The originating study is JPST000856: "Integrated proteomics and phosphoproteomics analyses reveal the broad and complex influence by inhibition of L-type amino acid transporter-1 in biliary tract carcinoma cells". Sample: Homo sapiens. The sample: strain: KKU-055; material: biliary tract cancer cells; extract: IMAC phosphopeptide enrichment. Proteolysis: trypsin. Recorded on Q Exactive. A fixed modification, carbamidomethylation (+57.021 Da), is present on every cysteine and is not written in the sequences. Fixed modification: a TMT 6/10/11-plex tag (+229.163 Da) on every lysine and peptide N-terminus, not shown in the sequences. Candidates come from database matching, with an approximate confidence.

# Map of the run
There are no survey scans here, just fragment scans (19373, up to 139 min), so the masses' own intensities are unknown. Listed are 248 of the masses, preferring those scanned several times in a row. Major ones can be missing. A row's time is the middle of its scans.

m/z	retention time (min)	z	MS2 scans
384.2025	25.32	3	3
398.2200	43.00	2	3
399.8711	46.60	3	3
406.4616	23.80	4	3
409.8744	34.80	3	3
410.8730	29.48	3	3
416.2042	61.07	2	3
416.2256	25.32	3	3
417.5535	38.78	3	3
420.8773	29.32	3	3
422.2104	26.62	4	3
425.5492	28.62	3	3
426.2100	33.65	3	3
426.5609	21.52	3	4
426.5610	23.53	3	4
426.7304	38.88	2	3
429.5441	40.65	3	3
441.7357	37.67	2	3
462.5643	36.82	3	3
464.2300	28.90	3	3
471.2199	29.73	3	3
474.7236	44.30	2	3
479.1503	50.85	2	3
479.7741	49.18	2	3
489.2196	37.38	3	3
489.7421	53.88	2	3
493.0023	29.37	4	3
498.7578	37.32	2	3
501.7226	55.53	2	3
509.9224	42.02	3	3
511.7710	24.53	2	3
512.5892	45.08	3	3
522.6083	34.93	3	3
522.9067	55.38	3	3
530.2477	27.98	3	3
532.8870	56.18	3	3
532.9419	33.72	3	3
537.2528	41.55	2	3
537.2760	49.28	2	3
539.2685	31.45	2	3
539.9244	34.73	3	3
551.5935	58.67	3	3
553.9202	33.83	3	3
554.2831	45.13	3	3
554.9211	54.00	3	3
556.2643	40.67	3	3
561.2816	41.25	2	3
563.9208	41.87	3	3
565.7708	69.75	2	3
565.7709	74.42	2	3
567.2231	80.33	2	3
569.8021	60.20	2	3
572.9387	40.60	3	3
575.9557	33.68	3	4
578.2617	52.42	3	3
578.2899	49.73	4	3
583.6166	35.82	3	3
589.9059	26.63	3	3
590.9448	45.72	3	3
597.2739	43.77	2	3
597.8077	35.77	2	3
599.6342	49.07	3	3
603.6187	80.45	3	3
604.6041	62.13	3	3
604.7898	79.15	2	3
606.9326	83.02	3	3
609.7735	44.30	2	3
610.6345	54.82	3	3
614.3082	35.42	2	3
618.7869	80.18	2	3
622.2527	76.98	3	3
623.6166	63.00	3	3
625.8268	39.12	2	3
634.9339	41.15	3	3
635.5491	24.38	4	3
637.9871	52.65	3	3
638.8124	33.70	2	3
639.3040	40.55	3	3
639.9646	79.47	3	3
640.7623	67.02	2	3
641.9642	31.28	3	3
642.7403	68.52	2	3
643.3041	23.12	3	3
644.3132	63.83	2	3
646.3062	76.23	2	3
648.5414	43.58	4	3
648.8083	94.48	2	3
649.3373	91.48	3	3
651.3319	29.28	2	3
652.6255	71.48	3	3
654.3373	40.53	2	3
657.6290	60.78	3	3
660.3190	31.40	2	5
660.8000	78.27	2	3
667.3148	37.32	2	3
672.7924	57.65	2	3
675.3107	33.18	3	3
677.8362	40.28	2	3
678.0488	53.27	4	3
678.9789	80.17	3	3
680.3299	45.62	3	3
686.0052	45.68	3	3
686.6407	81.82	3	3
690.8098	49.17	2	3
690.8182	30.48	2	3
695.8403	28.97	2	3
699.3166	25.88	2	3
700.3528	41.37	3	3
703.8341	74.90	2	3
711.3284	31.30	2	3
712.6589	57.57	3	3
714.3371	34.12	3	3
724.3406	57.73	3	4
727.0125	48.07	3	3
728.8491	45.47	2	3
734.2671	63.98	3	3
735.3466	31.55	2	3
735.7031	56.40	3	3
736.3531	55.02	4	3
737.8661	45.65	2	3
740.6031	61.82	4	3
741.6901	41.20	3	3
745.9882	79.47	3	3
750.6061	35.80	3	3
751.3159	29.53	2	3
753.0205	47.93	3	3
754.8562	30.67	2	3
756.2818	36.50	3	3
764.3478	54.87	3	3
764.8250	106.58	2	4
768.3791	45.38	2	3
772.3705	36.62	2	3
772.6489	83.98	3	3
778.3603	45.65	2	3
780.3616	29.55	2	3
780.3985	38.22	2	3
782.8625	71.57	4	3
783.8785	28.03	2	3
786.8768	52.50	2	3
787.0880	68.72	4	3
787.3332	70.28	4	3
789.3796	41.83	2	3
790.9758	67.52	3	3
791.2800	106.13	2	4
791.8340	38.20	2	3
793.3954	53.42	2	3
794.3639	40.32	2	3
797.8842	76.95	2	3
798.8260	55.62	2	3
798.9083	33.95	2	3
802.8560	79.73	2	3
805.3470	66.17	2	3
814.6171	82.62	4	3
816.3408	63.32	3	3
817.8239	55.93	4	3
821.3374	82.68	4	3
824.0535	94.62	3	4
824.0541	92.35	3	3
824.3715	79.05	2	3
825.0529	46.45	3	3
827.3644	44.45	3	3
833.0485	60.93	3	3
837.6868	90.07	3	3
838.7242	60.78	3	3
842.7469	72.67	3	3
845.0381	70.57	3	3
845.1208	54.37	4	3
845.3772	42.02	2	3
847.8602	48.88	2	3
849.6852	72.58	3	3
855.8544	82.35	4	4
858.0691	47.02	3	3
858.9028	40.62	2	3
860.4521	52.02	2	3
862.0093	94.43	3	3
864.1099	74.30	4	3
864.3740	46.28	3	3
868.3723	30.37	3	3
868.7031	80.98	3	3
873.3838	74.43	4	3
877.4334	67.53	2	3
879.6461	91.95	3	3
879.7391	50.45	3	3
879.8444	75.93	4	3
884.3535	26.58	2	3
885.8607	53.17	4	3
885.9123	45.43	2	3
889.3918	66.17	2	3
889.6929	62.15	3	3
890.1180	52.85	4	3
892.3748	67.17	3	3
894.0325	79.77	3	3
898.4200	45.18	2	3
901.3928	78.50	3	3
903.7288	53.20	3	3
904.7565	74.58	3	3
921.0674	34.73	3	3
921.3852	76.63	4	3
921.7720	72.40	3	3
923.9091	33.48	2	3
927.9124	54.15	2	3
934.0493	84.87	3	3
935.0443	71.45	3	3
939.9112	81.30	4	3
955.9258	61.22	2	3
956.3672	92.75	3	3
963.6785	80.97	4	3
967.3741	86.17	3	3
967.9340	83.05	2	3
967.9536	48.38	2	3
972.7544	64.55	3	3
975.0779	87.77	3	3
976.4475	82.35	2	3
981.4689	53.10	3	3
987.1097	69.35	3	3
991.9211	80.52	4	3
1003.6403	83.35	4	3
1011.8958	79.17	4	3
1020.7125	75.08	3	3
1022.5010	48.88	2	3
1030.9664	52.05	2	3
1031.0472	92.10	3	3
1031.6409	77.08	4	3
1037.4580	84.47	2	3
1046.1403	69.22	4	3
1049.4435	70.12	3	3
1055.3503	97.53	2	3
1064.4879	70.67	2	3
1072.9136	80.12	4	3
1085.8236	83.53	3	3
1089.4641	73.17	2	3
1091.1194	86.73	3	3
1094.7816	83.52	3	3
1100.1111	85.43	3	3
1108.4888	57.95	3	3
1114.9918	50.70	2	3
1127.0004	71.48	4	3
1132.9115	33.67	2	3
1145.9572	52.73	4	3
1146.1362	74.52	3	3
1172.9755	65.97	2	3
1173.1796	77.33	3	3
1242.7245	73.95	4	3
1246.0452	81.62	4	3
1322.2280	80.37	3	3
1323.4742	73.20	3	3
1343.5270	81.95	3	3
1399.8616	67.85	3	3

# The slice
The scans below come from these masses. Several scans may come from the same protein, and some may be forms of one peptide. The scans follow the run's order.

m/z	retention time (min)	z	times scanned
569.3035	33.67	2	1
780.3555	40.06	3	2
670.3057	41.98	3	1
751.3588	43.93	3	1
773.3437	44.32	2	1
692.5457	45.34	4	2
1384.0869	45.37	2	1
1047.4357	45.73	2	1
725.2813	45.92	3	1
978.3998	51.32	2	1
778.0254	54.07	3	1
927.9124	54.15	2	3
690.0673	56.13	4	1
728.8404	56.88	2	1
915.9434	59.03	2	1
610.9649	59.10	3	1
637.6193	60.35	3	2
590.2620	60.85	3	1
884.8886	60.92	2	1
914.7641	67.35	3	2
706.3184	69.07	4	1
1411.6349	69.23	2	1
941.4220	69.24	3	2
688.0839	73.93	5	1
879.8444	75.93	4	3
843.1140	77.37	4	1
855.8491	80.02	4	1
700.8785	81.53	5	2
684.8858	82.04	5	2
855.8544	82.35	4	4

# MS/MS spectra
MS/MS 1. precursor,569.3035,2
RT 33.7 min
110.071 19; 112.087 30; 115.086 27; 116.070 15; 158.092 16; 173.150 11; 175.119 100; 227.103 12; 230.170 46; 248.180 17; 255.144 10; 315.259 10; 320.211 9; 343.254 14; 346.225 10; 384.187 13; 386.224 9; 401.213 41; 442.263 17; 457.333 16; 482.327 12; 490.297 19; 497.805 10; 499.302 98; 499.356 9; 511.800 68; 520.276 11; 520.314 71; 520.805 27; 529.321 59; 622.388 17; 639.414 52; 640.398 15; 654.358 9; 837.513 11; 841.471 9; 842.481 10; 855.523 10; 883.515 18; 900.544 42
Putative peptide: LRGT(+79.97)PER, probable, 95%
Source protein: [F-actin]-monooxygenase MICAL3 (MICAL3, Q7RTP6)
Labelled peaks:
| m/z | ion |
|---|---|
| 112.087 | Imm-R-NH3 |
| 158.092 | y1-NH3 |
| 175.119 | y1 |
| 230.170 | intact tag |
| 315.259 | a1 |
| 320.211 | b4-H3PO4 2+ |
| 343.254 | b1 |
| 384.187 | y3-NH3 |
| 401.213 | y3 |
| 482.327 | b2-NH3 |
| 499.356 | b2 |
| 520.314 | p-H3PO4 2+ |
| 639.414 | b4-H3PO4 |

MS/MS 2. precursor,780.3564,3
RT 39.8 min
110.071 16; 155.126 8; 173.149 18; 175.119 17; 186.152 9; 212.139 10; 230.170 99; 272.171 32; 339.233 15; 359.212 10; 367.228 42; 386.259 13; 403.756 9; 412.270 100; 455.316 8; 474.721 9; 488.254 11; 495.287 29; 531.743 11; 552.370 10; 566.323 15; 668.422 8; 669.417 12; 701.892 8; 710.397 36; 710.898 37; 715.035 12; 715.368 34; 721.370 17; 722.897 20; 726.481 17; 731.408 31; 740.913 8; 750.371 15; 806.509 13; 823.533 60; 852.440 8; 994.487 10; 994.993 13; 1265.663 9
Putative peptide: HQAS(+79.97)DS(+79.97)ENEEPPKPR, secure, 99%
Source protein: Protein IWS1 homolog (IWS1, Q96ST2)
Labelled peaks:
| m/z | ion |
|---|---|
| 110.071 | Imm-H |
| 175.119 | y1 |
| 230.170 | intact tag |
| 272.171 | y2 |
| 339.233 | a1 |
| 367.228 | b1 |
| 403.756 | y5-NH3 2+ |
| 412.270 | y5 2+ |
| 455.316 | internal-PK |
| 495.287 | b2 |
| 552.370 | internal-PPK |
| 566.323 | b3 |
| 726.481 | y4 |
| 750.371 | b5-H3PO4 |
| 806.509 | y5-NH3 |
| 823.533 | y5 |

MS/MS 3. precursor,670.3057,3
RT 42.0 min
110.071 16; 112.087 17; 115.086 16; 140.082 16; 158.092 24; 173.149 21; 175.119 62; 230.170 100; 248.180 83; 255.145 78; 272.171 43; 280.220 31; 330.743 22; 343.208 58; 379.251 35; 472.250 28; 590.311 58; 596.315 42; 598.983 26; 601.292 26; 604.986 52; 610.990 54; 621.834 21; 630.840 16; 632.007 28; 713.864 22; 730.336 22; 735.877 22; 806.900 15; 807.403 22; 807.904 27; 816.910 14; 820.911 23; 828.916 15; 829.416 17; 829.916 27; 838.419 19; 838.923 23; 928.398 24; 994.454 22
Putative peptide: KTS(+79.97)QS(+79.97)EEEEAPR, favoured, 70%; KT(+79.97)SQS(+79.97)EEEEAPR, outside chance, 25%
These differ only in where the modification sits.
Source protein: [F-actin]-monooxygenase MICAL3 (MICAL3, Q7RTP6)
Labelled peaks (best match):
| m/z | ion |
|---|---|
| 112.087 | Imm-R-NH3 |
| 158.092 | y1-NH3 |
| 175.119 | y1 |
| 230.170 | intact tag |
| 255.145 | y2-NH3 |
| 272.171 | y2 |
| 343.208 | y3 |
| 379.251 | b3-H3PO4 2+ |
| 472.250 | y4 |
| 601.292 | y5 |
| 730.336 | y6 |
| 928.398 | y8-H3PO4 |

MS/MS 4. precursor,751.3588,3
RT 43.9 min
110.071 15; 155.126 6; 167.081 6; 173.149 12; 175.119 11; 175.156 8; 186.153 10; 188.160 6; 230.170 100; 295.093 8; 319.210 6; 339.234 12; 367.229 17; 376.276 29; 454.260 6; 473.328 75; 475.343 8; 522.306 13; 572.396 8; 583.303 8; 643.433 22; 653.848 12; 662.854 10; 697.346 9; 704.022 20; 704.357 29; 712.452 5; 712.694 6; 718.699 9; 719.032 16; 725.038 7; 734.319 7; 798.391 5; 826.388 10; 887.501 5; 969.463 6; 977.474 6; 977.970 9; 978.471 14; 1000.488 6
Putative peptide: HSENETS(+79.97)DREDGLPK, uncertain, 50%; HSENET(+79.97)SDREDGLPK, uncertain, 50%
These differ only in where the modification sits.
Source protein: Protein IWS1 homolog (IWS1, Q96ST2)
Labelled peaks (best match):
| m/z | ion |
|---|---|
| 110.071 | Imm-H |
| 230.170 | intact tag |
| 339.234 | a1 |
| 367.229 | b1 |
| 376.276 | y1 |
| 454.260 | b2 |
| 473.328 | y2 |
| 522.306 | y7 2+ |
| 583.303 | b3 |
| 643.433 | y4 |
| 697.346 | b4 |
| 718.699 | p-H3PO4 3+ |
| 719.032 | p-H3PO4 3+ M+1 |
| 798.391 | a5 |
| 826.388 | b5 |
| 887.501 | y6 |

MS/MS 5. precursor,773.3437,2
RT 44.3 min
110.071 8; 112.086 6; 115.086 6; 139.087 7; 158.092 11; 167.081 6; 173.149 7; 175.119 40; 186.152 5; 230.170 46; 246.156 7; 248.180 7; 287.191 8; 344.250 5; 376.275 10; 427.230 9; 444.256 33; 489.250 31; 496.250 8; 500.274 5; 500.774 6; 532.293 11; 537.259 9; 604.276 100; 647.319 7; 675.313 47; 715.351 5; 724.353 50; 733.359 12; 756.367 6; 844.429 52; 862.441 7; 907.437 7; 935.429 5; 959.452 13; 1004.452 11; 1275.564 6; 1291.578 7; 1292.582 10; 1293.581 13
Putative peptide: GSDDAPYS(+79.97)PTAR, secure, 99%
Source protein: Lysine-specific demethylase PHF2 (PHF2, O75151)
Labelled peaks:
| m/z | ion |
|---|---|
| 112.086 | Imm-R-NH3 |
| 158.092 | y1-NH3 |
| 175.119 | y1 |
| 230.170 | intact tag |
| 246.156 | y2 |
| 287.191 | b1 |
| 427.230 | y4-NH3 |
| 444.256 | y4 |
| 489.250 | b3 |
| 604.276 | b4 |
| 647.319 | a5 |
| 675.313 | b5 |
| 724.353 | p-H3PO4 2+ |
| 844.429 | y8-H3PO4 |
| 907.437 | a7 |
| 935.429 | b7 |
| 959.452 | y9-H3PO4 |
| 1004.452 | b8-H3PO4 |

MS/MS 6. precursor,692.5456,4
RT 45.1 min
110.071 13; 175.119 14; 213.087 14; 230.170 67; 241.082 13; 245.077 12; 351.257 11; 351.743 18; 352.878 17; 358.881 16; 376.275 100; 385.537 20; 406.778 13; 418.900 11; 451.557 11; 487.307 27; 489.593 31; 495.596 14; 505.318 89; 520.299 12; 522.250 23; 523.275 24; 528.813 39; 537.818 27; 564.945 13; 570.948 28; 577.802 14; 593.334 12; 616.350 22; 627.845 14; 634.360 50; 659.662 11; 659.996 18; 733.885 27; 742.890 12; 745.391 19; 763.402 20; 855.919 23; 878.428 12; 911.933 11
Putative peptide: KRS(+79.97)EDES(+79.97)ET(+79.97)EDEEEK, probable, 95%
Source protein: DNA replication licensing factor MCM3 (MCM3, P25205)
Labelled peaks:
| m/z | ion |
|---|---|
| 230.170 | intact tag |
| 245.077 | internal-ED |
| 376.275 | y1 |
| 385.537 | b5 3+ |
| 406.778 | b3-H3PO4 2+ |
| 487.307 | y2-H2O |
| 505.318 | y2 |
| 528.813 | b5-H3PO4 2+ |
| 577.802 | b5 2+ |
| 593.334 | b6-H3PO4 2+ |
| 616.350 | y3-H2O |
| 634.360 | y3 |
| 745.391 | y4-H2O |
| 763.402 | y4 |
| 878.428 | y5 |

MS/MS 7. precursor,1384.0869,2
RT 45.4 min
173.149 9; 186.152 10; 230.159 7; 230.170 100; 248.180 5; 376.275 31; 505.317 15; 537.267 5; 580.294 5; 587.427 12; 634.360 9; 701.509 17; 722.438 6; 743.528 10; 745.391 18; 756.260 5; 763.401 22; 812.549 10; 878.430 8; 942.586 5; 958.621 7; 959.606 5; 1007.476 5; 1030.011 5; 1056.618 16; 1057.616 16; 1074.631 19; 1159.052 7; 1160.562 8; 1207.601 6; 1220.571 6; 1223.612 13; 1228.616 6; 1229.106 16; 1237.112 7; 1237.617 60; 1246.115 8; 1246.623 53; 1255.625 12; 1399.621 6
Same neutral mass as scan 6, in a different charge state and at about the same time. The peaks in common include scan 6's y1, y2, y3, y4 and y5.
Putative peptide: KRS(+79.97)EDES(+79.97)ET(+79.97)EDEEEK, favoured, 65%
Source protein: DNA replication licensing factor MCM3 (MCM3, P25205), if the peptide is right
Labelled peaks:
| m/z | ion |
|---|---|
| 230.170 | intact tag |
| 376.275 | y1 |
| 505.317 | y2 |
| 587.427 | b1 |
| 634.360 | y3 |
| 743.528 | b2 |
| 745.391 | y4-H2O |
| 763.401 | y4 |
| 812.549 | b3-H3PO4 |
| 878.430 | y5 |
| 1007.476 | y6 |
| 1056.618 | b5-H3PO4 |
| 1057.616 | b5-H3PO4 M+1 |

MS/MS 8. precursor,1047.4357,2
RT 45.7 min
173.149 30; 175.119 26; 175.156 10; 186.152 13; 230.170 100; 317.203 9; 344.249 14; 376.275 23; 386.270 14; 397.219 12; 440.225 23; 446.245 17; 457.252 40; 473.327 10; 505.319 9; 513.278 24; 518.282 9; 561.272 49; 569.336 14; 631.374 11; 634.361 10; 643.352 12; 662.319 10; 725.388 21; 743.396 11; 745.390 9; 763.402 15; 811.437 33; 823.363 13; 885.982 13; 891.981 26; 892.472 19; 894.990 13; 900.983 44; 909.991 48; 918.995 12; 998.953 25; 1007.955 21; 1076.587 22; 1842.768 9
Compared with scan 6, the neutral mass is about 673.30 Da lighter. Recurring here: that scan's y1, y2, y3 and y4.
Putative peptide: SEDES(+79.97)ETEDEEEK, uncertain, 60%; SEDESET(+79.97)EDEEEK, outside chance, 35%
These differ only in where the modification sits.
Source protein: DNA replication licensing factor MCM3 (MCM3, P25205)
Labelled peaks (best match):
| m/z | ion |
|---|---|
| 230.170 | intact tag |
| 317.203 | b1 |
| 376.275 | y1 |
| 446.245 | b2 |
| 505.319 | y2 |
| 561.272 | b3 |
| 634.361 | y3 |
| 745.390 | y4-H2O |
| 763.402 | y4 |

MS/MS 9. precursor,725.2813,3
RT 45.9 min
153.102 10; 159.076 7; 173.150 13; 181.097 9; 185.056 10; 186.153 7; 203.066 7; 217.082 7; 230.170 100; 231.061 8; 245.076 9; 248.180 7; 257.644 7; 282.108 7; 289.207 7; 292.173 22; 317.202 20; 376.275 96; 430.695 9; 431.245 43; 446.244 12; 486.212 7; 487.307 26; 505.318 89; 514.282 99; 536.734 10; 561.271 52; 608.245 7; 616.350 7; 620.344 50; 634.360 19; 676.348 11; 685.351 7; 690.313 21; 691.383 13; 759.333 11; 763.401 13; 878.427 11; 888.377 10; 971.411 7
Relative to scan 6, this peptide measures about 593.33 Da lighter. Recurring here: that scan's y1, y2, y3, y4 and y5.
Putative peptide: SEDES(+79.97)ET(+79.97)EDEEEK, secure, 99%
Source protein: DNA replication licensing factor MCM3 (MCM3, P25205)
Labelled peaks:
| m/z | ion |
|---|---|
| 217.082 | internal-ED-CO |
| 230.170 | intact tag |
| 245.076 | internal-ED |
| 289.207 | a1 |
| 317.202 | b1 |
| 376.275 | y1 |
| 446.244 | b2 |
| 487.307 | y2-H2O |
| 505.318 | y2 |
| 561.271 | b3 |
| 616.350 | y3-H2O |
| 634.360 | y3 |
| 690.313 | b4 |
| 759.333 | b5-H3PO4 |
| 763.401 | y4 |
| 878.427 | y5 |
| 888.377 | b6-H3PO4 |

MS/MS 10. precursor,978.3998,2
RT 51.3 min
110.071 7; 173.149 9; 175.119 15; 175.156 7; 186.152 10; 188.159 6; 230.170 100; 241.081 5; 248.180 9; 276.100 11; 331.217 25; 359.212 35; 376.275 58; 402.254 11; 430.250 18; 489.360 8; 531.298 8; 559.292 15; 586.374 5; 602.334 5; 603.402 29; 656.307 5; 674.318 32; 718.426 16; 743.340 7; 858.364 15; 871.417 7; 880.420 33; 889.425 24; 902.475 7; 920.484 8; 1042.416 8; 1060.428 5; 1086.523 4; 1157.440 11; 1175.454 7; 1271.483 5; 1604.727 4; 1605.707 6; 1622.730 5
Putative peptide: EAEDS(+79.97)DS(+79.97)DDNIK, secure, 99%
Source protein: Protein IWS1 homolog (IWS1, Q96ST2)
Labelled peaks:
| m/z | ion |
|---|---|
| 230.170 | intact tag |
| 331.217 | a1 |
| 359.212 | b1 |
| 376.275 | y1 |
| 402.254 | a2 |
| 430.250 | b2 |
| 489.360 | y2 |
| 531.298 | a3 |
| 559.292 | b3 |
| 586.374 | y3-NH3 |
| 603.402 | y3 |
| 656.307 | b4-H2O |
| 674.318 | b4 |
| 718.426 | y4 |
| 743.340 | b5-H3PO4 |
| 858.364 | b6-H3PO4 |
| 902.475 | y6-H3PO4 |

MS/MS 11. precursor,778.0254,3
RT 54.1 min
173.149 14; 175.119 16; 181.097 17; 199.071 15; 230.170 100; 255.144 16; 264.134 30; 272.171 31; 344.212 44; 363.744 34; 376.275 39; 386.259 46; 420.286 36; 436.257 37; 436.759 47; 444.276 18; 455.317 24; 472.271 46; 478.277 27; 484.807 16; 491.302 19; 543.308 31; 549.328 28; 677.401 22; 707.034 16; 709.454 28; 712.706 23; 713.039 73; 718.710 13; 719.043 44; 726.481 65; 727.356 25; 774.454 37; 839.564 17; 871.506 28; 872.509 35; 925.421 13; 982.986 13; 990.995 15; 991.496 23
Putative peptide: NQAS(+79.97)DS(+79.97)ENEELPKPR, secure, 99%
Source protein: Protein IWS1 homolog (IWS1, Q96ST2)
Labelled peaks:
| m/z | ion |
|---|---|
| 175.119 | y1 |
| 230.170 | intact tag |
| 255.144 | y2-NH3 |
| 272.171 | y2 |
| 344.212 | b1 |
| 363.744 | y4 2+ |
| 420.286 | y5 2+ |
| 444.276 | a2 |
| 472.271 | b2 |
| 484.807 | y6 2+ |
| 543.308 | b3 |
| 549.328 | y7 2+ |
| 709.454 | y4-NH3 |
| 726.481 | y4 |
| 727.356 | b5-H3PO4 |
| 839.564 | y5 |

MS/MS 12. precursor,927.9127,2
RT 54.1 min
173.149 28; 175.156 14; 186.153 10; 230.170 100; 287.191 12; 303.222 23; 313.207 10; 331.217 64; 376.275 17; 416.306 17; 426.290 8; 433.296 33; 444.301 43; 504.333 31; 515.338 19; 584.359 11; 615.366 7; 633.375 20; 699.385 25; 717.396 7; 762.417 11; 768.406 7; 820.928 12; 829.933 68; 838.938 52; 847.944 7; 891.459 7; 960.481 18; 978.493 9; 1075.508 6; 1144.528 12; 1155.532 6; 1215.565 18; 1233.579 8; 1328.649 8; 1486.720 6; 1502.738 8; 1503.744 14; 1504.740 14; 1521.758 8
Putative peptide: TIAS(+79.97)DS(+79.97)EEEAGK, secure, 99%
Source protein: Protein IWS1 homolog (IWS1, Q96ST2)
Labelled peaks:
| m/z | ion |
|---|---|
| 230.170 | intact tag |
| 303.222 | a1 |
| 331.217 | b1 |
| 376.275 | y1 |
| 416.306 | a2 |
| 426.290 | b2-H2O |
| 433.296 | y2 |
| 444.301 | b2 |
| 504.333 | y3 |
| 515.338 | b3 |
| 584.359 | b4-H3PO4 |
| 615.366 | y4-H2O |
| 633.375 | y4 |
| 699.385 | b5-H3PO4 |
| 762.417 | y5 |
| 891.459 | y6 |
| 960.481 | y7-H3PO4 |
| 1075.508 | y8-H3PO4 |

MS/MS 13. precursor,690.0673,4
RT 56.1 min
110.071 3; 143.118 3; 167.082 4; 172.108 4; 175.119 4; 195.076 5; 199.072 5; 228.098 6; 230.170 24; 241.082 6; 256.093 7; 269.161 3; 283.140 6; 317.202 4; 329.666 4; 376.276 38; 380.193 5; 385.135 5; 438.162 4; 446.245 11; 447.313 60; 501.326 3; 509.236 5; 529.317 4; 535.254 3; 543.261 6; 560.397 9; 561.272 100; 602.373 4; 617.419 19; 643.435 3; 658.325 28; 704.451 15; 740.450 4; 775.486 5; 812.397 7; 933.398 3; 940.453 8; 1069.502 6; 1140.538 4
Putative peptide: SEDPPGQEAGS(+79.97)EEEGSSASGLAK, uncertain, 40%; SEDPPGQEAGSEEEGS(+79.97)SASGLAK, outside chance, 30%; SEDPPGQEAGSEEEGSS(+79.97)ASGLAK, outside chance, 30%
These differ only in where the modification sits.
Source protein: Clustered mitochondria protein homolog (CLUH, O75153)
Labelled peaks (best match):
| m/z | ion |
|---|---|
| 230.170 | intact tag |
| 283.140 | internal-PGQ |
| 317.202 | b1 |
| 376.276 | y1 |
| 380.193 | internal-PPGQ |
| 446.245 | b2 |
| 447.313 | y2 |
| 509.236 | internal-PPGQE |
| 543.261 | b3-H2O |
| 560.397 | y3 |
| 561.272 | b3 |
| 617.419 | y4 |
| 658.325 | b4 |
| 704.451 | y5 |
| 775.486 | y6 |
| 812.397 | b6 |
| 940.453 | b7 |
| 1069.502 | b8 |
| 1140.538 | b9 |

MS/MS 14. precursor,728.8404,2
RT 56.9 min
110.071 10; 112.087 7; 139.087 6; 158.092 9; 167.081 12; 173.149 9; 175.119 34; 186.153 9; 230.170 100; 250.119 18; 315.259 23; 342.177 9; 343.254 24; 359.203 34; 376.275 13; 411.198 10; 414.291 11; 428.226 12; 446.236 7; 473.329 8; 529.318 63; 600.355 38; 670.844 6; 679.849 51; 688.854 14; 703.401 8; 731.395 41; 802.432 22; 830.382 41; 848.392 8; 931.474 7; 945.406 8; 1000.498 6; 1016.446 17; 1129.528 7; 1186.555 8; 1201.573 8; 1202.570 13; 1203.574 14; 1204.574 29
Putative peptide: LADAMAES(+79.97)PSR, secure, 99%
Source protein: BCAS3 microtubule associated cell migration factor (BCAS3, Q9H6U6)
Labelled peaks:
| m/z | ion |
|---|---|
| 112.087 | Imm-R-NH3 |
| 158.092 | y1-NH3 |
| 175.119 | y1 |
| 230.170 | intact tag |
| 315.259 | a1 |
| 342.177 | y3-NH3 |
| 343.254 | b1 |
| 359.203 | y3 |
| 414.291 | b2 |
| 428.226 | y4-H3PO4 |
| 529.318 | b3 |
| 600.355 | b4 |
| 679.849 | p-H3PO4 2+ |
| 703.401 | a5 |
| 731.395 | b5 |
| 802.432 | b6 |
| 830.382 | y8-H3PO4 |
| 931.474 | b7 |
| 945.406 | y9-H3PO4 |
| 1000.498 | b8-H3PO4 |
| 1016.446 | y10-H3PO4 |

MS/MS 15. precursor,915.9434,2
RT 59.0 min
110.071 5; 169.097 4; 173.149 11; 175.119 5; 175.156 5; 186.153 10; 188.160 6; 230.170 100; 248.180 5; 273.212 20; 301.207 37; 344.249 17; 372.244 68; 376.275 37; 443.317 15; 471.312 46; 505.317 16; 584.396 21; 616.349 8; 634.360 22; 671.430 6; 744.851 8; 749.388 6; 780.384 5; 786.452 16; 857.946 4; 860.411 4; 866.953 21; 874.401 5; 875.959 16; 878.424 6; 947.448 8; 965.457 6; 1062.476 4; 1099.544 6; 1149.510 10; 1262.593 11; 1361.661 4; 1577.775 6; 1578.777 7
Putative peptide: AAVLSDS(+79.97)EDEEK, secure, 99%
Source protein: Protein IWS1 homolog (IWS1, Q96ST2)
Labelled peaks:
| m/z | ion |
|---|---|
| 230.170 | intact tag |
| 273.212 | a1 |
| 301.207 | b1 |
| 344.249 | a2 |
| 372.244 | b2 |
| 376.275 | y1 |
| 443.317 | a3 |
| 471.312 | b3 |
| 505.317 | y2 |
| 584.396 | b4 |
| 616.349 | y3-H2O |
| 634.360 | y3 |
| 671.430 | b5 |
| 749.388 | y4 |
| 786.452 | b6 |
| 860.411 | y5-H2O |
| 866.953 | p-H3PO4 2+ |
| 878.424 | y5 |
| 947.448 | y6-H3PO4 |
| 1062.476 | y7-H3PO4 |
| 1099.544 | b9-H3PO4 |
| 1149.510 | y8-H3PO4 |
| 1262.593 | y9-H3PO4 |
| 1361.661 | y10-H3PO4 |

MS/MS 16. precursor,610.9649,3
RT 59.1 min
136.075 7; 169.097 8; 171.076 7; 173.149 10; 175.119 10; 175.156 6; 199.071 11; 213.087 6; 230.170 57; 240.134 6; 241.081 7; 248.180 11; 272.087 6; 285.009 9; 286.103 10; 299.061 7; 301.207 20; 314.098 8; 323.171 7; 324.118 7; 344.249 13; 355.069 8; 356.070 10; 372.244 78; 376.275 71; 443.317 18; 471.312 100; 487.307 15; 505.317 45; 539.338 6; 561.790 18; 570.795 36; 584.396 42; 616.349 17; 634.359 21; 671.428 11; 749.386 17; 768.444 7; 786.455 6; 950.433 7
Same neutral mass as scan 15, at another charge and at about the same time. Shared peaks include that scan's b3, b4, b5, b6, y1, y2, y3 and y4.
Putative peptide: AAVLSDS(+79.97)EDEEK, secure, 99%
Source protein: Protein IWS1 homolog (IWS1, Q96ST2)
Labelled peaks:
| m/z | ion |
|---|---|
| 230.170 | intact tag |
| 301.207 | b1 |
| 344.249 | a2 |
| 372.244 | b2 |
| 376.275 | y1 |
| 443.317 | a3 |
| 471.312 | b3 |
| 487.307 | y2-H2O |
| 505.317 | y2 |
| 584.396 | b4 |
| 616.349 | y3-H2O |
| 634.359 | y3 |
| 671.428 | b5 |
| 749.386 | y4 |
| 768.444 | b6-H2O |
| 786.455 | b6 |

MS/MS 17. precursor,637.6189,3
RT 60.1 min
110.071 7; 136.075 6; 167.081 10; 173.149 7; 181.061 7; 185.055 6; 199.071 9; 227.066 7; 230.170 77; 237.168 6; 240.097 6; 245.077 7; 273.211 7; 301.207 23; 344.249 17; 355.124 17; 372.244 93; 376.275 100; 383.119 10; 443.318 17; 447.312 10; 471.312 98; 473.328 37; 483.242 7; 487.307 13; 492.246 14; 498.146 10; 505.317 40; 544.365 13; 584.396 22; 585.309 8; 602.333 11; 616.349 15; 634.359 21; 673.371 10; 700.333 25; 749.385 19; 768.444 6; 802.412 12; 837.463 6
Compared with scan 16, the neutral mass is about 79.96 Da heavier. Shared peaks include scan 16's b1, b2, b3, b4, y1, y2, y3 and y4.
Putative peptide: AAVLS(+79.97)DS(+79.97)EDEEK, secure, 99%
Source protein: Protein IWS1 homolog (IWS1, Q96ST2)
Labelled peaks:
| m/z | ion |
|---|---|
| 227.066 | internal-ED-H2O |
| 230.170 | intact tag |
| 245.077 | internal-ED |
| 273.211 | a1 |
| 301.207 | b1 |
| 344.249 | a2 |
| 372.244 | b2 |
| 376.275 | y1 |
| 443.318 | a3 |
| 471.312 | b3 |
| 487.307 | y2-H2O |
| 505.317 | y2 |
| 584.396 | b4 |
| 616.349 | y3-H2O |
| 634.359 | y3 |
| 749.385 | y4 |
| 768.444 | b6-H3PO4 |

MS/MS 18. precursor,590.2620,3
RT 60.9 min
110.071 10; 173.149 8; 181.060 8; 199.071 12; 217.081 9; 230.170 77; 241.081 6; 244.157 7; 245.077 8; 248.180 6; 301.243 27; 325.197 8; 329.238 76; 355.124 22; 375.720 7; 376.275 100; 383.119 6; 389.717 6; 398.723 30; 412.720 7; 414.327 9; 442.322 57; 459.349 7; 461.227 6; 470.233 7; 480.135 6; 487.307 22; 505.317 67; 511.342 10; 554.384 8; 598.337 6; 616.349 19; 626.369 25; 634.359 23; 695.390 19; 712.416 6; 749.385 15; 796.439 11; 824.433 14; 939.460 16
Compared with scan 15, this peptide measures about 62.11 Da lighter. Recurring here: scan 15's y1, y2, y3 and y4.
Putative peptide: VLS(+79.97)DS(+79.97)EDEEK, secure, 99%
Source protein: Protein IWS1 homolog (IWS1, Q96ST2) (or a close relative)
Labelled peaks:
| m/z | ion |
|---|---|
| 217.081 | internal-ED-CO |
| 230.170 | intact tag |
| 244.157 | y2-H2O 2+ |
| 245.077 | internal-ED |
| 301.243 | a1 |
| 329.238 | b1 |
| 376.275 | y1 |
| 414.327 | a2 |
| 442.322 | b2 |
| 487.307 | y2-H2O |
| 505.317 | y2 |
| 511.342 | b3-H3PO4 |
| 616.349 | y3-H2O |
| 626.369 | b4-H3PO4 |
| 634.359 | y3 |
| 749.385 | y4 |

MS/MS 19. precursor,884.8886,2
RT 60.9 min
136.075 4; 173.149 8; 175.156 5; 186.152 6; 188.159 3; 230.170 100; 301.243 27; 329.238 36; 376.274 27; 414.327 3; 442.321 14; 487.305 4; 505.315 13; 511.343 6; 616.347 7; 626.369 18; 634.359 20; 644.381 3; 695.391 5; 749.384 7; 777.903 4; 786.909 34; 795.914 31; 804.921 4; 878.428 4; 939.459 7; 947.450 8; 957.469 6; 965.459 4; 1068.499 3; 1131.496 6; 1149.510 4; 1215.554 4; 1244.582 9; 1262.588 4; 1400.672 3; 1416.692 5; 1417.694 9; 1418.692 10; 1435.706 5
The same neutral mass as scan 18, at another charge and at about the same time. Recurring here: that scan's b1, b2, y1, y2, y3 and y4.
Putative peptide: VLS(+79.97)DS(+79.97)EDEEK, secure, 99%
Source protein: Protein IWS1 homolog (IWS1, Q96ST2) (or a close relative)
Labelled peaks:
| m/z | ion |
|---|---|
| 230.170 | intact tag |
| 301.243 | a1 |
| 329.238 | b1 |
| 376.274 | y1 |
| 414.327 | a2 |
| 442.321 | b2 |
| 487.305 | y2-H2O |
| 505.315 | y2 |
| 511.343 | b3-H3PO4 |
| 616.347 | y3-H2O |
| 626.369 | b4-H3PO4 |
| 634.359 | y3 |
| 749.384 | y4 |
| 878.428 | y5 |
| 947.450 | y6-H3PO4 |

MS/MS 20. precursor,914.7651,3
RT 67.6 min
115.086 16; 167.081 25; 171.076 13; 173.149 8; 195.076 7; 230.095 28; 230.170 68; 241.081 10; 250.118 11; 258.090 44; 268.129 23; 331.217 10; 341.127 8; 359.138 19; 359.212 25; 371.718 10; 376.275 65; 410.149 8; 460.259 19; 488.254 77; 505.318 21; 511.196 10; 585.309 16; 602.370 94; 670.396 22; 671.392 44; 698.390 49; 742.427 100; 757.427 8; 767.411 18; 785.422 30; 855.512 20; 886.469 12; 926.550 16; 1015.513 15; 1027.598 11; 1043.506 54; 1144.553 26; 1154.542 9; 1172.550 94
Putative peptide: EEPLSEEEPCTSTAIAS(+79.97)PEK, secure, 99%
Source protein: Nucleolar protein 58 (NOP58, Q9Y2X3)
Labelled peaks:
| m/z | ion |
|---|---|
| 230.095 | internal-PC-CO |
| 230.170 | intact tag |
| 258.090 | internal-PC |
| 331.217 | a1 |
| 341.127 | internal-PCT-H2O |
| 359.138 | internal-PCT |
| 359.212 | b1 |
| 371.718 | y5-H3PO4 2+ |
| 376.275 | y1 |
| 460.259 | a2 |
| 488.254 | b2 |
| 505.318 | y2 |
| 585.309 | b3 |
| 602.370 | y3 |
| 670.396 | a4 |
| 671.392 | y4-H3PO4 |
| 698.390 | b4 |
| 742.427 | y5-H3PO4 |
| 757.427 | a5 |
| 767.411 | b5-H2O |
| 785.422 | b5 |
| 855.512 | y6-H3PO4 |
| 926.550 | y7-H3PO4 |
| 1015.513 | a7 |
| 1027.598 | y8-H3PO4 |
| 1043.506 | b7 |
| 1144.553 | a8 |
| 1154.542 | b8-H2O |
| 1172.550 | b8 |

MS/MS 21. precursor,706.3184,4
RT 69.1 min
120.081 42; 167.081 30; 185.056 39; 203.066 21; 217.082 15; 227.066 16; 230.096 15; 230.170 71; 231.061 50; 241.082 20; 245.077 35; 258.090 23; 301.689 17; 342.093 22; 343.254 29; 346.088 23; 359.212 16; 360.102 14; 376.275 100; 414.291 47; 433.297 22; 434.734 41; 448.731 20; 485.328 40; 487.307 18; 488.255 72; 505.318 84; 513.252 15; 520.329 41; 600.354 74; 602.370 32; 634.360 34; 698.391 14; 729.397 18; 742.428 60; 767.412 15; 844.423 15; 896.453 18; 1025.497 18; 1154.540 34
Relative to scan 20, this peptide measures about 79.97 Da heavier. Recurring here: that scan's b1, b2, b4, y1, y2 and y3.
Putative peptide: EEPLS(+79.97)EEEPCTSTAIAS(+79.97)PEK, secure, 98%
Source protein: Nucleolar protein 58 (NOP58, Q9Y2X3)
Labelled peaks:
| m/z | ion |
|---|---|
| 230.170 | intact tag |
| 301.689 | y3 2+ |
| 359.212 | b1 |
| 376.275 | y1 |
| 487.307 | y2-H2O |
| 488.255 | b2 |
| 505.318 | y2 |
| 602.370 | y3 |
| 698.391 | b4 |
| 742.428 | y5-H3PO4 |
| 767.412 | b5-H3PO4 |
| 896.453 | b6-H3PO4 |
| 1025.497 | b7-H3PO4 |
| 1154.540 | b8-H3PO4 |

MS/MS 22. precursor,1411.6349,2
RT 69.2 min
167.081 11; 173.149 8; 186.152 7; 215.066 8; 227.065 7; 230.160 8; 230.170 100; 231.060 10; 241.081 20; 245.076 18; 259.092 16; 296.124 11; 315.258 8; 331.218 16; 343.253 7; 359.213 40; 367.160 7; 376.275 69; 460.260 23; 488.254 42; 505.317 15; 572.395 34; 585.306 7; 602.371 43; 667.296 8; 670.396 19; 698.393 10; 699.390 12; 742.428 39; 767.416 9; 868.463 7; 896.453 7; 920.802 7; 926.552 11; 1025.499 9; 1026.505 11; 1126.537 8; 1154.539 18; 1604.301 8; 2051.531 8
The same neutral mass as scan 21, in a different charge state and at about the same time. The peaks in common include scan 21's b1, b2, b4, y1, y2 and y3.
Putative peptide: EEPLS(+79.97)EEEPCTSTAIAS(+79.97)PEK, probable, 95%
Source protein: Nucleolar protein 58 (NOP58, Q9Y2X3)
Labelled peaks:
| m/z | ion |
|---|---|
| 230.170 | intact tag |
| 241.081 | internal-EE-H2O |
| 259.092 | internal-EE |
| 331.218 | a1 |
| 359.213 | b1 |
| 376.275 | y1 |
| 460.260 | a2 |
| 488.254 | b2 |
| 505.317 | y2 |
| 585.306 | b3 |
| 602.371 | y3 |
| 670.396 | a4 |
| 698.393 | b4 |
| 742.428 | y5-H3PO4 |
| 767.416 | b5-H3PO4 |
| 896.453 | b6-H3PO4 |
| 926.552 | y7-H3PO4 |
| 1025.499 | b7-H3PO4 |
| 1026.505 | b7-H3PO4 M+1 |
| 1154.539 | b8-H3PO4 |

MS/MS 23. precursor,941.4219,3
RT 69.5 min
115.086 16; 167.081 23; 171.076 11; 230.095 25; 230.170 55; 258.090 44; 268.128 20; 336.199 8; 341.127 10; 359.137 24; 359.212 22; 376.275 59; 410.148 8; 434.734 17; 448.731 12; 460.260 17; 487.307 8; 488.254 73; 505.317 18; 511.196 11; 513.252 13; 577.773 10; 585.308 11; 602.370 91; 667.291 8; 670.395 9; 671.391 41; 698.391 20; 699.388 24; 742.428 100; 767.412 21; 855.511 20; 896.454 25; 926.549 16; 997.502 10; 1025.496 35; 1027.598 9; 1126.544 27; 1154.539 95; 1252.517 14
Same neutral mass as scan 21, in a different charge state and at about the same time. Recurring here: that scan's b1, b2, b4, y1, y2 and y3.
Putative peptide: EEPLS(+79.97)EEEPCTSTAIAS(+79.97)PEK, secure, 99%
Source protein: Nucleolar protein 58 (NOP58, Q9Y2X3)
Labelled peaks:
| m/z | ion |
|---|---|
| 230.095 | internal-PC-CO |
| 230.170 | intact tag |
| 258.090 | internal-PC |
| 336.199 | y4-H3PO4 2+ |
| 341.127 | internal-PCT-H2O |
| 359.137 | internal-PCT |
| 359.212 | b1 |
| 376.275 | y1 |
| 460.260 | a2 |
| 487.307 | y2-H2O |
| 488.254 | b2 |
| 505.317 | y2 |
| 585.308 | b3 |
| 602.370 | y3 |
| 670.395 | a4 |
| 671.391 | y4-H3PO4 |
| 698.391 | b4 |
| 742.428 | y5-H3PO4 |
| 767.412 | b5-H3PO4 |
| 855.511 | y6-H3PO4 |
| 896.454 | b6-H3PO4 |
| 926.549 | y7-H3PO4 |
| 1025.496 | b7-H3PO4 |
| 1027.598 | y8-H3PO4 |
| 1154.539 | b8-H3PO4 |
| 1252.517 | b8 |

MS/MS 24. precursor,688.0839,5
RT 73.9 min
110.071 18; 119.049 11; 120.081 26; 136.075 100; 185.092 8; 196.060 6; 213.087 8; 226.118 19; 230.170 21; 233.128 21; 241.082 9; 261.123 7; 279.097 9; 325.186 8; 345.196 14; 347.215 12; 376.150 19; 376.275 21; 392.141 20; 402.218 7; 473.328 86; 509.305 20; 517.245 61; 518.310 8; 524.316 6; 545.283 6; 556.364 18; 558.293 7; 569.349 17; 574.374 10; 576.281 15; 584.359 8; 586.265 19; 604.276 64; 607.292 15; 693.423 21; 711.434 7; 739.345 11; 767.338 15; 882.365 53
Putative peptide: DGDSYDPYDFS(+79.97)DTEEEM(+15.99)PQVHT(+79.97)PK, outside chance, 35%; DGDSYDPY(+79.97)DFSDTEEEM(+15.99)PQVHT(+79.97)PK, outside chance, 30%; DGDSYDPYDFSDT(+79.97)EEEM(+15.99)PQVHT(+79.97)PK, outside chance, 25%
These differ only in where the modification sits.
Source protein: DNA replication licensing factor MCM3 (MCM3, P25205)
Labelled peaks (best match):
| m/z | ion |
|---|---|
| 110.071 | Imm-H |
| 120.081 | Imm-F |
| 136.075 | Imm-Y |
| 185.092 | internal-DP-CO |
| 213.087 | internal-DP |
| 226.118 | internal-PQ |
| 230.170 | intact tag |
| 233.128 | internal-PY-CO |
| 261.123 | internal-PY |
| 279.097 | internal-YD |
| 325.186 | internal-PQV |
| 345.196 | b1 |
| 347.215 | y4-H3PO4 2+ |
| 376.150 | internal-YDP |
| 376.275 | y1 |
| 402.218 | b2 |
| 473.328 | y2 |
| 509.305 | y7-H3PO4 2+ |
| 517.245 | b3 |
| 556.364 | y3-H3PO4 |
| 558.293 | y7 2+ |
| 576.281 | a4 |
| 586.265 | b4-H2O |
| 604.276 | b4 |
| 693.423 | y4-H3PO4 |
| 739.345 | a5 |
| 767.338 | b5 |
| 882.365 | b6 |

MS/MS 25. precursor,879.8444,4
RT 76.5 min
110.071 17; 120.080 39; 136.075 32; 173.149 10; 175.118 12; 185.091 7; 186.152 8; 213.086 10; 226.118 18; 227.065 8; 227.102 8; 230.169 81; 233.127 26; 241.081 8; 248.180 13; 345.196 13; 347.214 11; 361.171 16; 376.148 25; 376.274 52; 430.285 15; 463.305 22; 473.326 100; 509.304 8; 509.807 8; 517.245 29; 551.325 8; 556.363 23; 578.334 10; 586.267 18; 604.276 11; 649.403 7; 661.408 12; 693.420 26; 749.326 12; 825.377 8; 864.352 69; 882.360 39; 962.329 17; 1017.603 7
Putative peptide: DGDS(+79.97)YDPYDFS(+79.97)DTEEEM(+15.99)PQVHT(+79.97)PK, outside chance, 30%; DGDS(+79.97)YDPY(+79.97)DFSDTEEEM(+15.99)PQVHT(+79.97)PK, outside chance, 20%; DGDS(+79.97)YDPYDFSDT(+79.97)EEEM(+15.99)PQVHT(+79.97)PK, outside chance, 20%; DGDSYDPYDFS(+79.97)DT(+79.97)EEEM(+15.99)PQVHT(+79.97)PK, outside chance, 5%
These differ only in where the modification sits.
Source protein: DNA replication licensing factor MCM3 (MCM3, P25205), if the peptide is right
Labelled peaks (best match):
| m/z | ion |
|---|---|
| 110.071 | Imm-H |
| 120.080 | Imm-F |
| 136.075 | Imm-Y |
| 185.091 | internal-DP-CO |
| 213.086 | internal-DP |
| 226.118 | internal-PQ |
| 230.169 | intact tag |
| 345.196 | b1 |
| 347.214 | y4-H3PO4 2+ |
| 376.148 | internal-YDP |
| 376.274 | y1 |
| 473.326 | y2 |
| 509.304 | y7-H3PO4 2+ |
| 509.807 | y7-H3PO4 2+ M+1 |
| 517.245 | b3 |
| 556.363 | y3-H3PO4 |
| 586.267 | b4-H3PO4 |
| 693.420 | y4-H3PO4 |
| 749.326 | b5-H3PO4 |
| 825.377 | y11 2+ |
| 864.352 | b6-H3PO4 |
| 962.329 | b6 |
| 1017.603 | y7-H3PO4 |

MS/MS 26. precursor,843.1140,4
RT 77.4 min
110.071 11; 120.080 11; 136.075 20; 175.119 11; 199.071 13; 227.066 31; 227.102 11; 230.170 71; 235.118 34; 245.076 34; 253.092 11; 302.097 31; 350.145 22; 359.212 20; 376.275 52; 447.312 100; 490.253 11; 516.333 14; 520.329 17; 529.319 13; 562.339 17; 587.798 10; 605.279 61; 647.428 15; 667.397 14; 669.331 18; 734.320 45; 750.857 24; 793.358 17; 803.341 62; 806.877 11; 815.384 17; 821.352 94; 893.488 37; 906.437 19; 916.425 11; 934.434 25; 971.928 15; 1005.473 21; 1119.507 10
Putative peptide: EMDESLANLS(+79.97)EDEYY(+79.97)SEEERNAK, outside chance, 20%; EMDESLANLSEDEY(+79.97)YS(+79.97)EEERNAK, outside chance, 15%; EMDESLANLS(+79.97)EDEY(+79.97)YSEEERNAK, outside chance, 15%; EMDESLANLSEDEYY(+79.97)S(+79.97)EEERNAK, outside chance, 15%
These differ only in where the modification sits.
Source protein: Lysine-specific histone demethylase 1A (KDM1A, O60341), if the peptide is right
Labelled peaks (best match):
| m/z | ion |
|---|---|
| 136.075 | Imm-Y |
| 227.066 | internal-DE-H2O |
| 230.170 | intact tag |
| 245.076 | internal-DE |
| 359.212 | b1 |
| 376.275 | y1 |
| 447.312 | y2 |
| 490.253 | b2 |
| 587.798 | y8-NH3 2+ |
| 605.279 | b3 |
| 734.320 | b4 |
| 793.358 | a5 |
| 803.341 | b5-H2O |
| 821.352 | b5 |
| 906.437 | a6 |
| 916.425 | b6-H2O |
| 934.434 | b6 |
| 1005.473 | b7 |
| 1119.507 | b8 |

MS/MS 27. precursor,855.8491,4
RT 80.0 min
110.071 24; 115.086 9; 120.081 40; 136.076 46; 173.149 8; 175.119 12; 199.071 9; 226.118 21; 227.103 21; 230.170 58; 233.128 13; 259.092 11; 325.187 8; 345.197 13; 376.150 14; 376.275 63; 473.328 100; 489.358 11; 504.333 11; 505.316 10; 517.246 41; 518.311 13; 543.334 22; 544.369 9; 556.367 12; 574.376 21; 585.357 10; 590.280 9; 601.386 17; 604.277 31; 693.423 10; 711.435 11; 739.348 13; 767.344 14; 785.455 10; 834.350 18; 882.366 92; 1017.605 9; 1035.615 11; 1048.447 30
Putative peptide: DGDSYDPYDFS(+79.97)DT(+79.97)EEEMPQVHTPK, outside chance, 35%; DGDSYDPY(+79.97)DFS(+79.97)DTEEEMPQVHTPK, outside chance, 35%; DGDSYDPY(+79.97)DFSDT(+79.97)EEEMPQVHTPK, outside chance, 20%
These differ only in where the modification sits.
Source protein: DNA replication licensing factor MCM3 (MCM3, P25205)
Labelled peaks (best match):
| m/z | ion |
|---|---|
| 110.071 | Imm-H |
| 120.081 | Imm-F |
| 136.076 | Imm-Y |
| 226.118 | internal-PQ |
| 230.170 | intact tag |
| 259.092 | internal-EE |
| 325.187 | internal-PQV |
| 345.197 | b1 |
| 376.150 | internal-YDP |
| 376.275 | y1 |
| 473.328 | y2 |
| 517.246 | b3 |
| 518.311 | y7 2+ |
| 556.367 | y3-H2O |
| 574.376 | y3 |
| 604.277 | b4 |
| 693.423 | y4-H2O |
| 711.435 | y4 |
| 739.348 | a5 |
| 767.344 | b5 |
| 882.366 | b6 |
| 1017.605 | y7-H2O |
| 1035.615 | y7 |

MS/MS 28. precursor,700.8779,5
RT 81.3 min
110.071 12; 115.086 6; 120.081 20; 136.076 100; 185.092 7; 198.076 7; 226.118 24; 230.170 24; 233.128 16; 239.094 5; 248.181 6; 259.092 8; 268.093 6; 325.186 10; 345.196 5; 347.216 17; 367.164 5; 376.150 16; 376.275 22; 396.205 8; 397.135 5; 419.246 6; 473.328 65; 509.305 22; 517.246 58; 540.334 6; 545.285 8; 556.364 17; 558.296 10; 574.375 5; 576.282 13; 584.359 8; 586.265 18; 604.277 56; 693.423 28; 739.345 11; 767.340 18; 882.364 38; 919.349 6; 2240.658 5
Putative peptide: DGDSYDPYDFS(+79.97)DT(+79.97)EEEMPQVHT(+79.97)PK, outside chance, 35%; DGDSYDPY(+79.97)DFS(+79.97)DTEEEMPQVHT(+79.97)PK, outside chance, 30%; DGDSYDPY(+79.97)DFSDT(+79.97)EEEMPQVHT(+79.97)PK, outside chance, 20%
These differ only in where the modification sits.
Source protein: DNA replication licensing factor MCM3 (MCM3, P25205)
Labelled peaks (best match):
| m/z | ion |
|---|---|
| 110.071 | Imm-H |
| 120.081 | Imm-F |
| 136.076 | Imm-Y |
| 226.118 | internal-PQ |
| 230.170 | intact tag |
| 259.092 | internal-EE |
| 325.186 | internal-PQV |
| 345.196 | b1 |
| 347.216 | y4-H3PO4 2+ |
| 376.150 | internal-YDP |
| 376.275 | y1 |
| 396.205 | y4 2+ |
| 473.328 | y2 |
| 509.305 | y7-H3PO4 2+ |
| 517.246 | b3 |
| 556.364 | y3-H3PO4 |
| 558.296 | y7 2+ |
| 576.282 | a4 |
| 586.265 | b4-H2O |
| 604.277 | b4 |
| 693.423 | y4-H3PO4 |
| 739.345 | a5 |
| 767.340 | b5 |
| 882.364 | b6 |

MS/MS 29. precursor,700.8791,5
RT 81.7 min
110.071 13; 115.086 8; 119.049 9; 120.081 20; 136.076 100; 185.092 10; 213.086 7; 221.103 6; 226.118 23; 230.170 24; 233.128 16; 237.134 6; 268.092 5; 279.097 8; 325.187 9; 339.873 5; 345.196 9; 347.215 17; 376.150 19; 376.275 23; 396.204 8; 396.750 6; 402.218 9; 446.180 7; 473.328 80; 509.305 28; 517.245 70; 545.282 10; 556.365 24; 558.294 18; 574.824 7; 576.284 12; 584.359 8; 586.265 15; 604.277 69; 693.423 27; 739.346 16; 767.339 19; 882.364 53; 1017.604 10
Putative peptide: DGDSYDPYDFS(+79.97)DT(+79.97)EEEMPQVHT(+79.97)PK, uncertain, 40%; DGDSYDPY(+79.97)DFS(+79.97)DTEEEMPQVHT(+79.97)PK, outside chance, 35%; DGDSYDPY(+79.97)DFSDT(+79.97)EEEMPQVHT(+79.97)PK, outside chance, 20%
These differ only in where the modification sits.
Source protein: DNA replication licensing factor MCM3 (MCM3, P25205)
Labelled peaks (best match):
| m/z | ion |
|---|---|
| 110.071 | Imm-H |
| 120.081 | Imm-F |
| 136.076 | Imm-Y |
| 185.092 | internal-DP-CO |
| 213.086 | internal-DP |
| 226.118 | internal-PQ |
| 230.170 | intact tag |
| 237.134 | internal-VH |
| 279.097 | internal-YD |
| 325.187 | internal-PQV |
| 345.196 | b1 |
| 347.215 | y4-H3PO4 2+ |
| 376.150 | internal-YDP |
| 376.275 | y1 |
| 396.204 | y4 2+ |
| 396.750 | y5-H3PO4 2+ |
| 402.218 | b2 |
| 473.328 | y2 |
| 509.305 | y7-H3PO4 2+ |
| 517.245 | b3 |
| 556.365 | y3-H3PO4 |
| 558.294 | y7 2+ |
| 574.824 | y8-H3PO4 2+ |
| 576.284 | a4 |
| 586.265 | b4-H2O |
| 604.277 | b4 |
| 693.423 | y4-H3PO4 |
| 739.346 | a5 |
| 767.339 | b5 |
| 882.364 | b6 |
| 1017.604 | y7-H3PO4 |

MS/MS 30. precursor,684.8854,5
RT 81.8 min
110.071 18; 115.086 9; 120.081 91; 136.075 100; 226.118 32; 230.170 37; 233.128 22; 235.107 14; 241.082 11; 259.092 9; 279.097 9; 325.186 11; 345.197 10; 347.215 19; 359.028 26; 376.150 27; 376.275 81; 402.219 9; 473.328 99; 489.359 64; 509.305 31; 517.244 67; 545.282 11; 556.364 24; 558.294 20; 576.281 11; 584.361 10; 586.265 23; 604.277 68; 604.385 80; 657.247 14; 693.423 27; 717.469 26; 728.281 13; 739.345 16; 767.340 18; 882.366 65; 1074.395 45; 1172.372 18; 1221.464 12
Putative peptide: DGDSYDPY(+79.97)DFSDTEEEMPQVHT(+79.97)PK, outside chance, 35%; DGDSYDPYDFS(+79.97)DTEEEMPQVHT(+79.97)PK, outside chance, 30%; DGDSYDPYDFSDT(+79.97)EEEMPQVHT(+79.97)PK, outside chance, 20%
These differ only in where the modification sits.
Source protein: DNA replication licensing factor MCM3 (MCM3, P25205)
Labelled peaks (best match):
| m/z | ion |
|---|---|
| 110.071 | Imm-H |
| 120.081 | Imm-F |
| 136.075 | Imm-Y |
| 226.118 | internal-PQ |
| 230.170 | intact tag |
| 235.107 | internal-FS |
| 241.082 | internal-EE-H2O |
| 259.092 | internal-EE |
| 279.097 | internal-YD |
| 325.186 | internal-PQV |
| 345.197 | b1 |
| 347.215 | y4-H3PO4 2+ |
| 376.150 | internal-YDP |
| 376.275 | y1 |
| 402.219 | b2 |
| 473.328 | y2 |
| 509.305 | y7-H3PO4 2+ |
| 517.244 | b3 |
| 556.364 | y3-H3PO4 |
| 558.294 | y7 2+ |
| 576.281 | a4 |
| 586.265 | b4-H2O |
| 604.277 | b4 |
| 693.423 | y4-H3PO4 |
| 739.345 | a5 |
| 767.340 | b5 |
| 882.366 | b6 |

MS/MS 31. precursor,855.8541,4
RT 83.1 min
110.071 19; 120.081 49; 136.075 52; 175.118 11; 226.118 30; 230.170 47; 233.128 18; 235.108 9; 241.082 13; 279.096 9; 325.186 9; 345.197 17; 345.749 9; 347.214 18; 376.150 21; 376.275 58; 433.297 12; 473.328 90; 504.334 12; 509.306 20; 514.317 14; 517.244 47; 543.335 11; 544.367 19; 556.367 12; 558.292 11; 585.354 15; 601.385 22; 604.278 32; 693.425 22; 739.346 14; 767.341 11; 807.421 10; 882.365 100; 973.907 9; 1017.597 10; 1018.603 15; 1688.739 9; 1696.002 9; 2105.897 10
Putative peptide: DGDSYDPY(+79.97)DFSDTEEEMPQVHT(+79.97)PK, uncertain, 40%; DGDSYDPYDFS(+79.97)DTEEEMPQVHT(+79.97)PK, outside chance, 30%; DGDSYDPYDFSDT(+79.97)EEEMPQVHT(+79.97)PK, outside chance, 20%
These differ only in where the modification sits.
Source protein: DNA replication licensing factor MCM3 (MCM3, P25205)
Labelled peaks (best match):
| m/z | ion |
|---|---|
| 110.071 | Imm-H |
| 120.081 | Imm-F |
| 136.075 | Imm-Y |
| 226.118 | internal-PQ |
| 230.170 | intact tag |
| 235.108 | internal-FS |
| 279.096 | internal-YD |
| 325.186 | internal-PQV |
| 345.197 | b1 |
| 347.214 | y4-H3PO4 2+ |
| 376.150 | internal-YDP |
| 376.275 | y1 |
| 473.328 | y2 |
| 509.306 | y7-H3PO4 2+ |
| 517.244 | b3 |
| 556.367 | y3-H3PO4 |
| 558.292 | y7 2+ |
| 604.278 | b4 |
| 693.425 | y4-H3PO4 |
| 739.346 | a5 |
| 767.341 | b5 |
| 882.365 | b6 |
| 1017.597 | y7-H3PO4 |

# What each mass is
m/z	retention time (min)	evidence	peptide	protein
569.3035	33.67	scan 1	LRGT(+79.97)PER	MICAL3
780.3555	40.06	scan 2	HQAS(+79.97)DS(+79.97)ENEEPPKPR	IWS1
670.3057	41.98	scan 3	KTS(+79.97)QS(+79.97)EEEEAPR (site uncertain)	MICAL3
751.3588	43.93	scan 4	HSENETS(+79.97)DREDGLPK (site uncertain)	IWS1
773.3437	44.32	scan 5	GSDDAPYS(+79.97)PTAR	PHF2
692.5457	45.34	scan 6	KRS(+79.97)EDES(+79.97)ET(+79.97)EDEEEK	MCM3
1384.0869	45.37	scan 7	KRS(+79.97)EDES(+79.97)ET(+79.97)EDEEEK (uncertain)	MCM3, if the peptide is right
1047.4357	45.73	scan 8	SEDES(+79.97)ETEDEEEK (site uncertain)	MCM3
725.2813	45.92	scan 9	SEDES(+79.97)ET(+79.97)EDEEEK	MCM3
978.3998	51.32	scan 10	EAEDS(+79.97)DS(+79.97)DDNIK	IWS1
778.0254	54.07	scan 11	NQAS(+79.97)DS(+79.97)ENEELPKPR	IWS1
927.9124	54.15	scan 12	TIAS(+79.97)DS(+79.97)EEEAGK	IWS1
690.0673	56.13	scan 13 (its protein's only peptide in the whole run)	SEDPPGQEAGS(+79.97)EEEGSSASGLAK (site uncertain)	CLUH (rests on one peptide)
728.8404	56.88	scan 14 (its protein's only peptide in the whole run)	LADAMAES(+79.97)PSR	BCAS3 (rests on one peptide)
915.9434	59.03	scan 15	AAVLSDS(+79.97)EDEEK	IWS1
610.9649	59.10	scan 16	AAVLSDS(+79.97)EDEEK	IWS1
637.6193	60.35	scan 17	AAVLS(+79.97)DS(+79.97)EDEEK	IWS1
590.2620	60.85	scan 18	VLS(+79.97)DS(+79.97)EDEEK	IWS1 (or a close relative)
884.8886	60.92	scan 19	VLS(+79.97)DS(+79.97)EDEEK	IWS1 (or a close relative)
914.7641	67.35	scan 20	EEPLSEEEPCTSTAIAS(+79.97)PEK	NOP58
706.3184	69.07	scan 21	EEPLS(+79.97)EEEPCTSTAIAS(+79.97)PEK	NOP58
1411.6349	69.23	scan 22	EEPLS(+79.97)EEEPCTSTAIAS(+79.97)PEK	NOP58
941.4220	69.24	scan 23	EEPLS(+79.97)EEEPCTSTAIAS(+79.97)PEK	NOP58
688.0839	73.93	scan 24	DGDSYDPYDFS(+79.97)DTEEEM(+15.99)PQVHT(+79.97)PK (site uncertain)	MCM3
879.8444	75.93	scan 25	DGDS(+79.97)YDPYDFS(+79.97)DTEEEM(+15.99)PQVHT(+79.97)PK (only a guess)	MCM3, if the peptide is right
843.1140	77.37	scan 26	EMDESLANLS(+79.97)EDEYY(+79.97)SEEERNAK (only a guess)	KDM1A, if the peptide is right
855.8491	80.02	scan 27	DGDSYDPYDFS(+79.97)DT(+79.97)EEEMPQVHTPK (site uncertain)	MCM3
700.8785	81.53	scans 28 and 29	DGDSYDPYDFS(+79.97)DT(+79.97)EEEMPQVHT(+79.97)PK (site uncertain)	MCM3
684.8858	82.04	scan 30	DGDSYDPY(+79.97)DFSDTEEEMPQVHT(+79.97)PK (site uncertain)	MCM3
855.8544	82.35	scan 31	DGDSYDPY(+79.97)DFSDTEEEMPQVHT(+79.97)PK (site uncertain)	MCM3

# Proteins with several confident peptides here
- Scans 1 and 3: 2 peptides of [F-actin]-monooxygenase MICAL3 (MICAL3, Q7RTP6). These scans cover residues 683-694 and 884-890 of its 2002 residues.
- Scans 2, 4, 10, 11, 12, 15, 16, 17, 18 and 19: 7 peptides of Protein IWS1 homolog (IWS1, Q96ST2). These scans cover residues 48-62, 193-207, 284-298, 394-405, 435-446 and 507-518 of its 819 residues. 1 of the peptides could also come from a close relative.
- Scans 6, 8, 9, 24, 27, 28, 29, 30 and 31: 3 peptides of DNA replication licensing factor MCM3 (MCM3, P25205). These scans cover residues 666-680 and 701-724 of its 808 residues. Scans 7 and 25 may belong here too.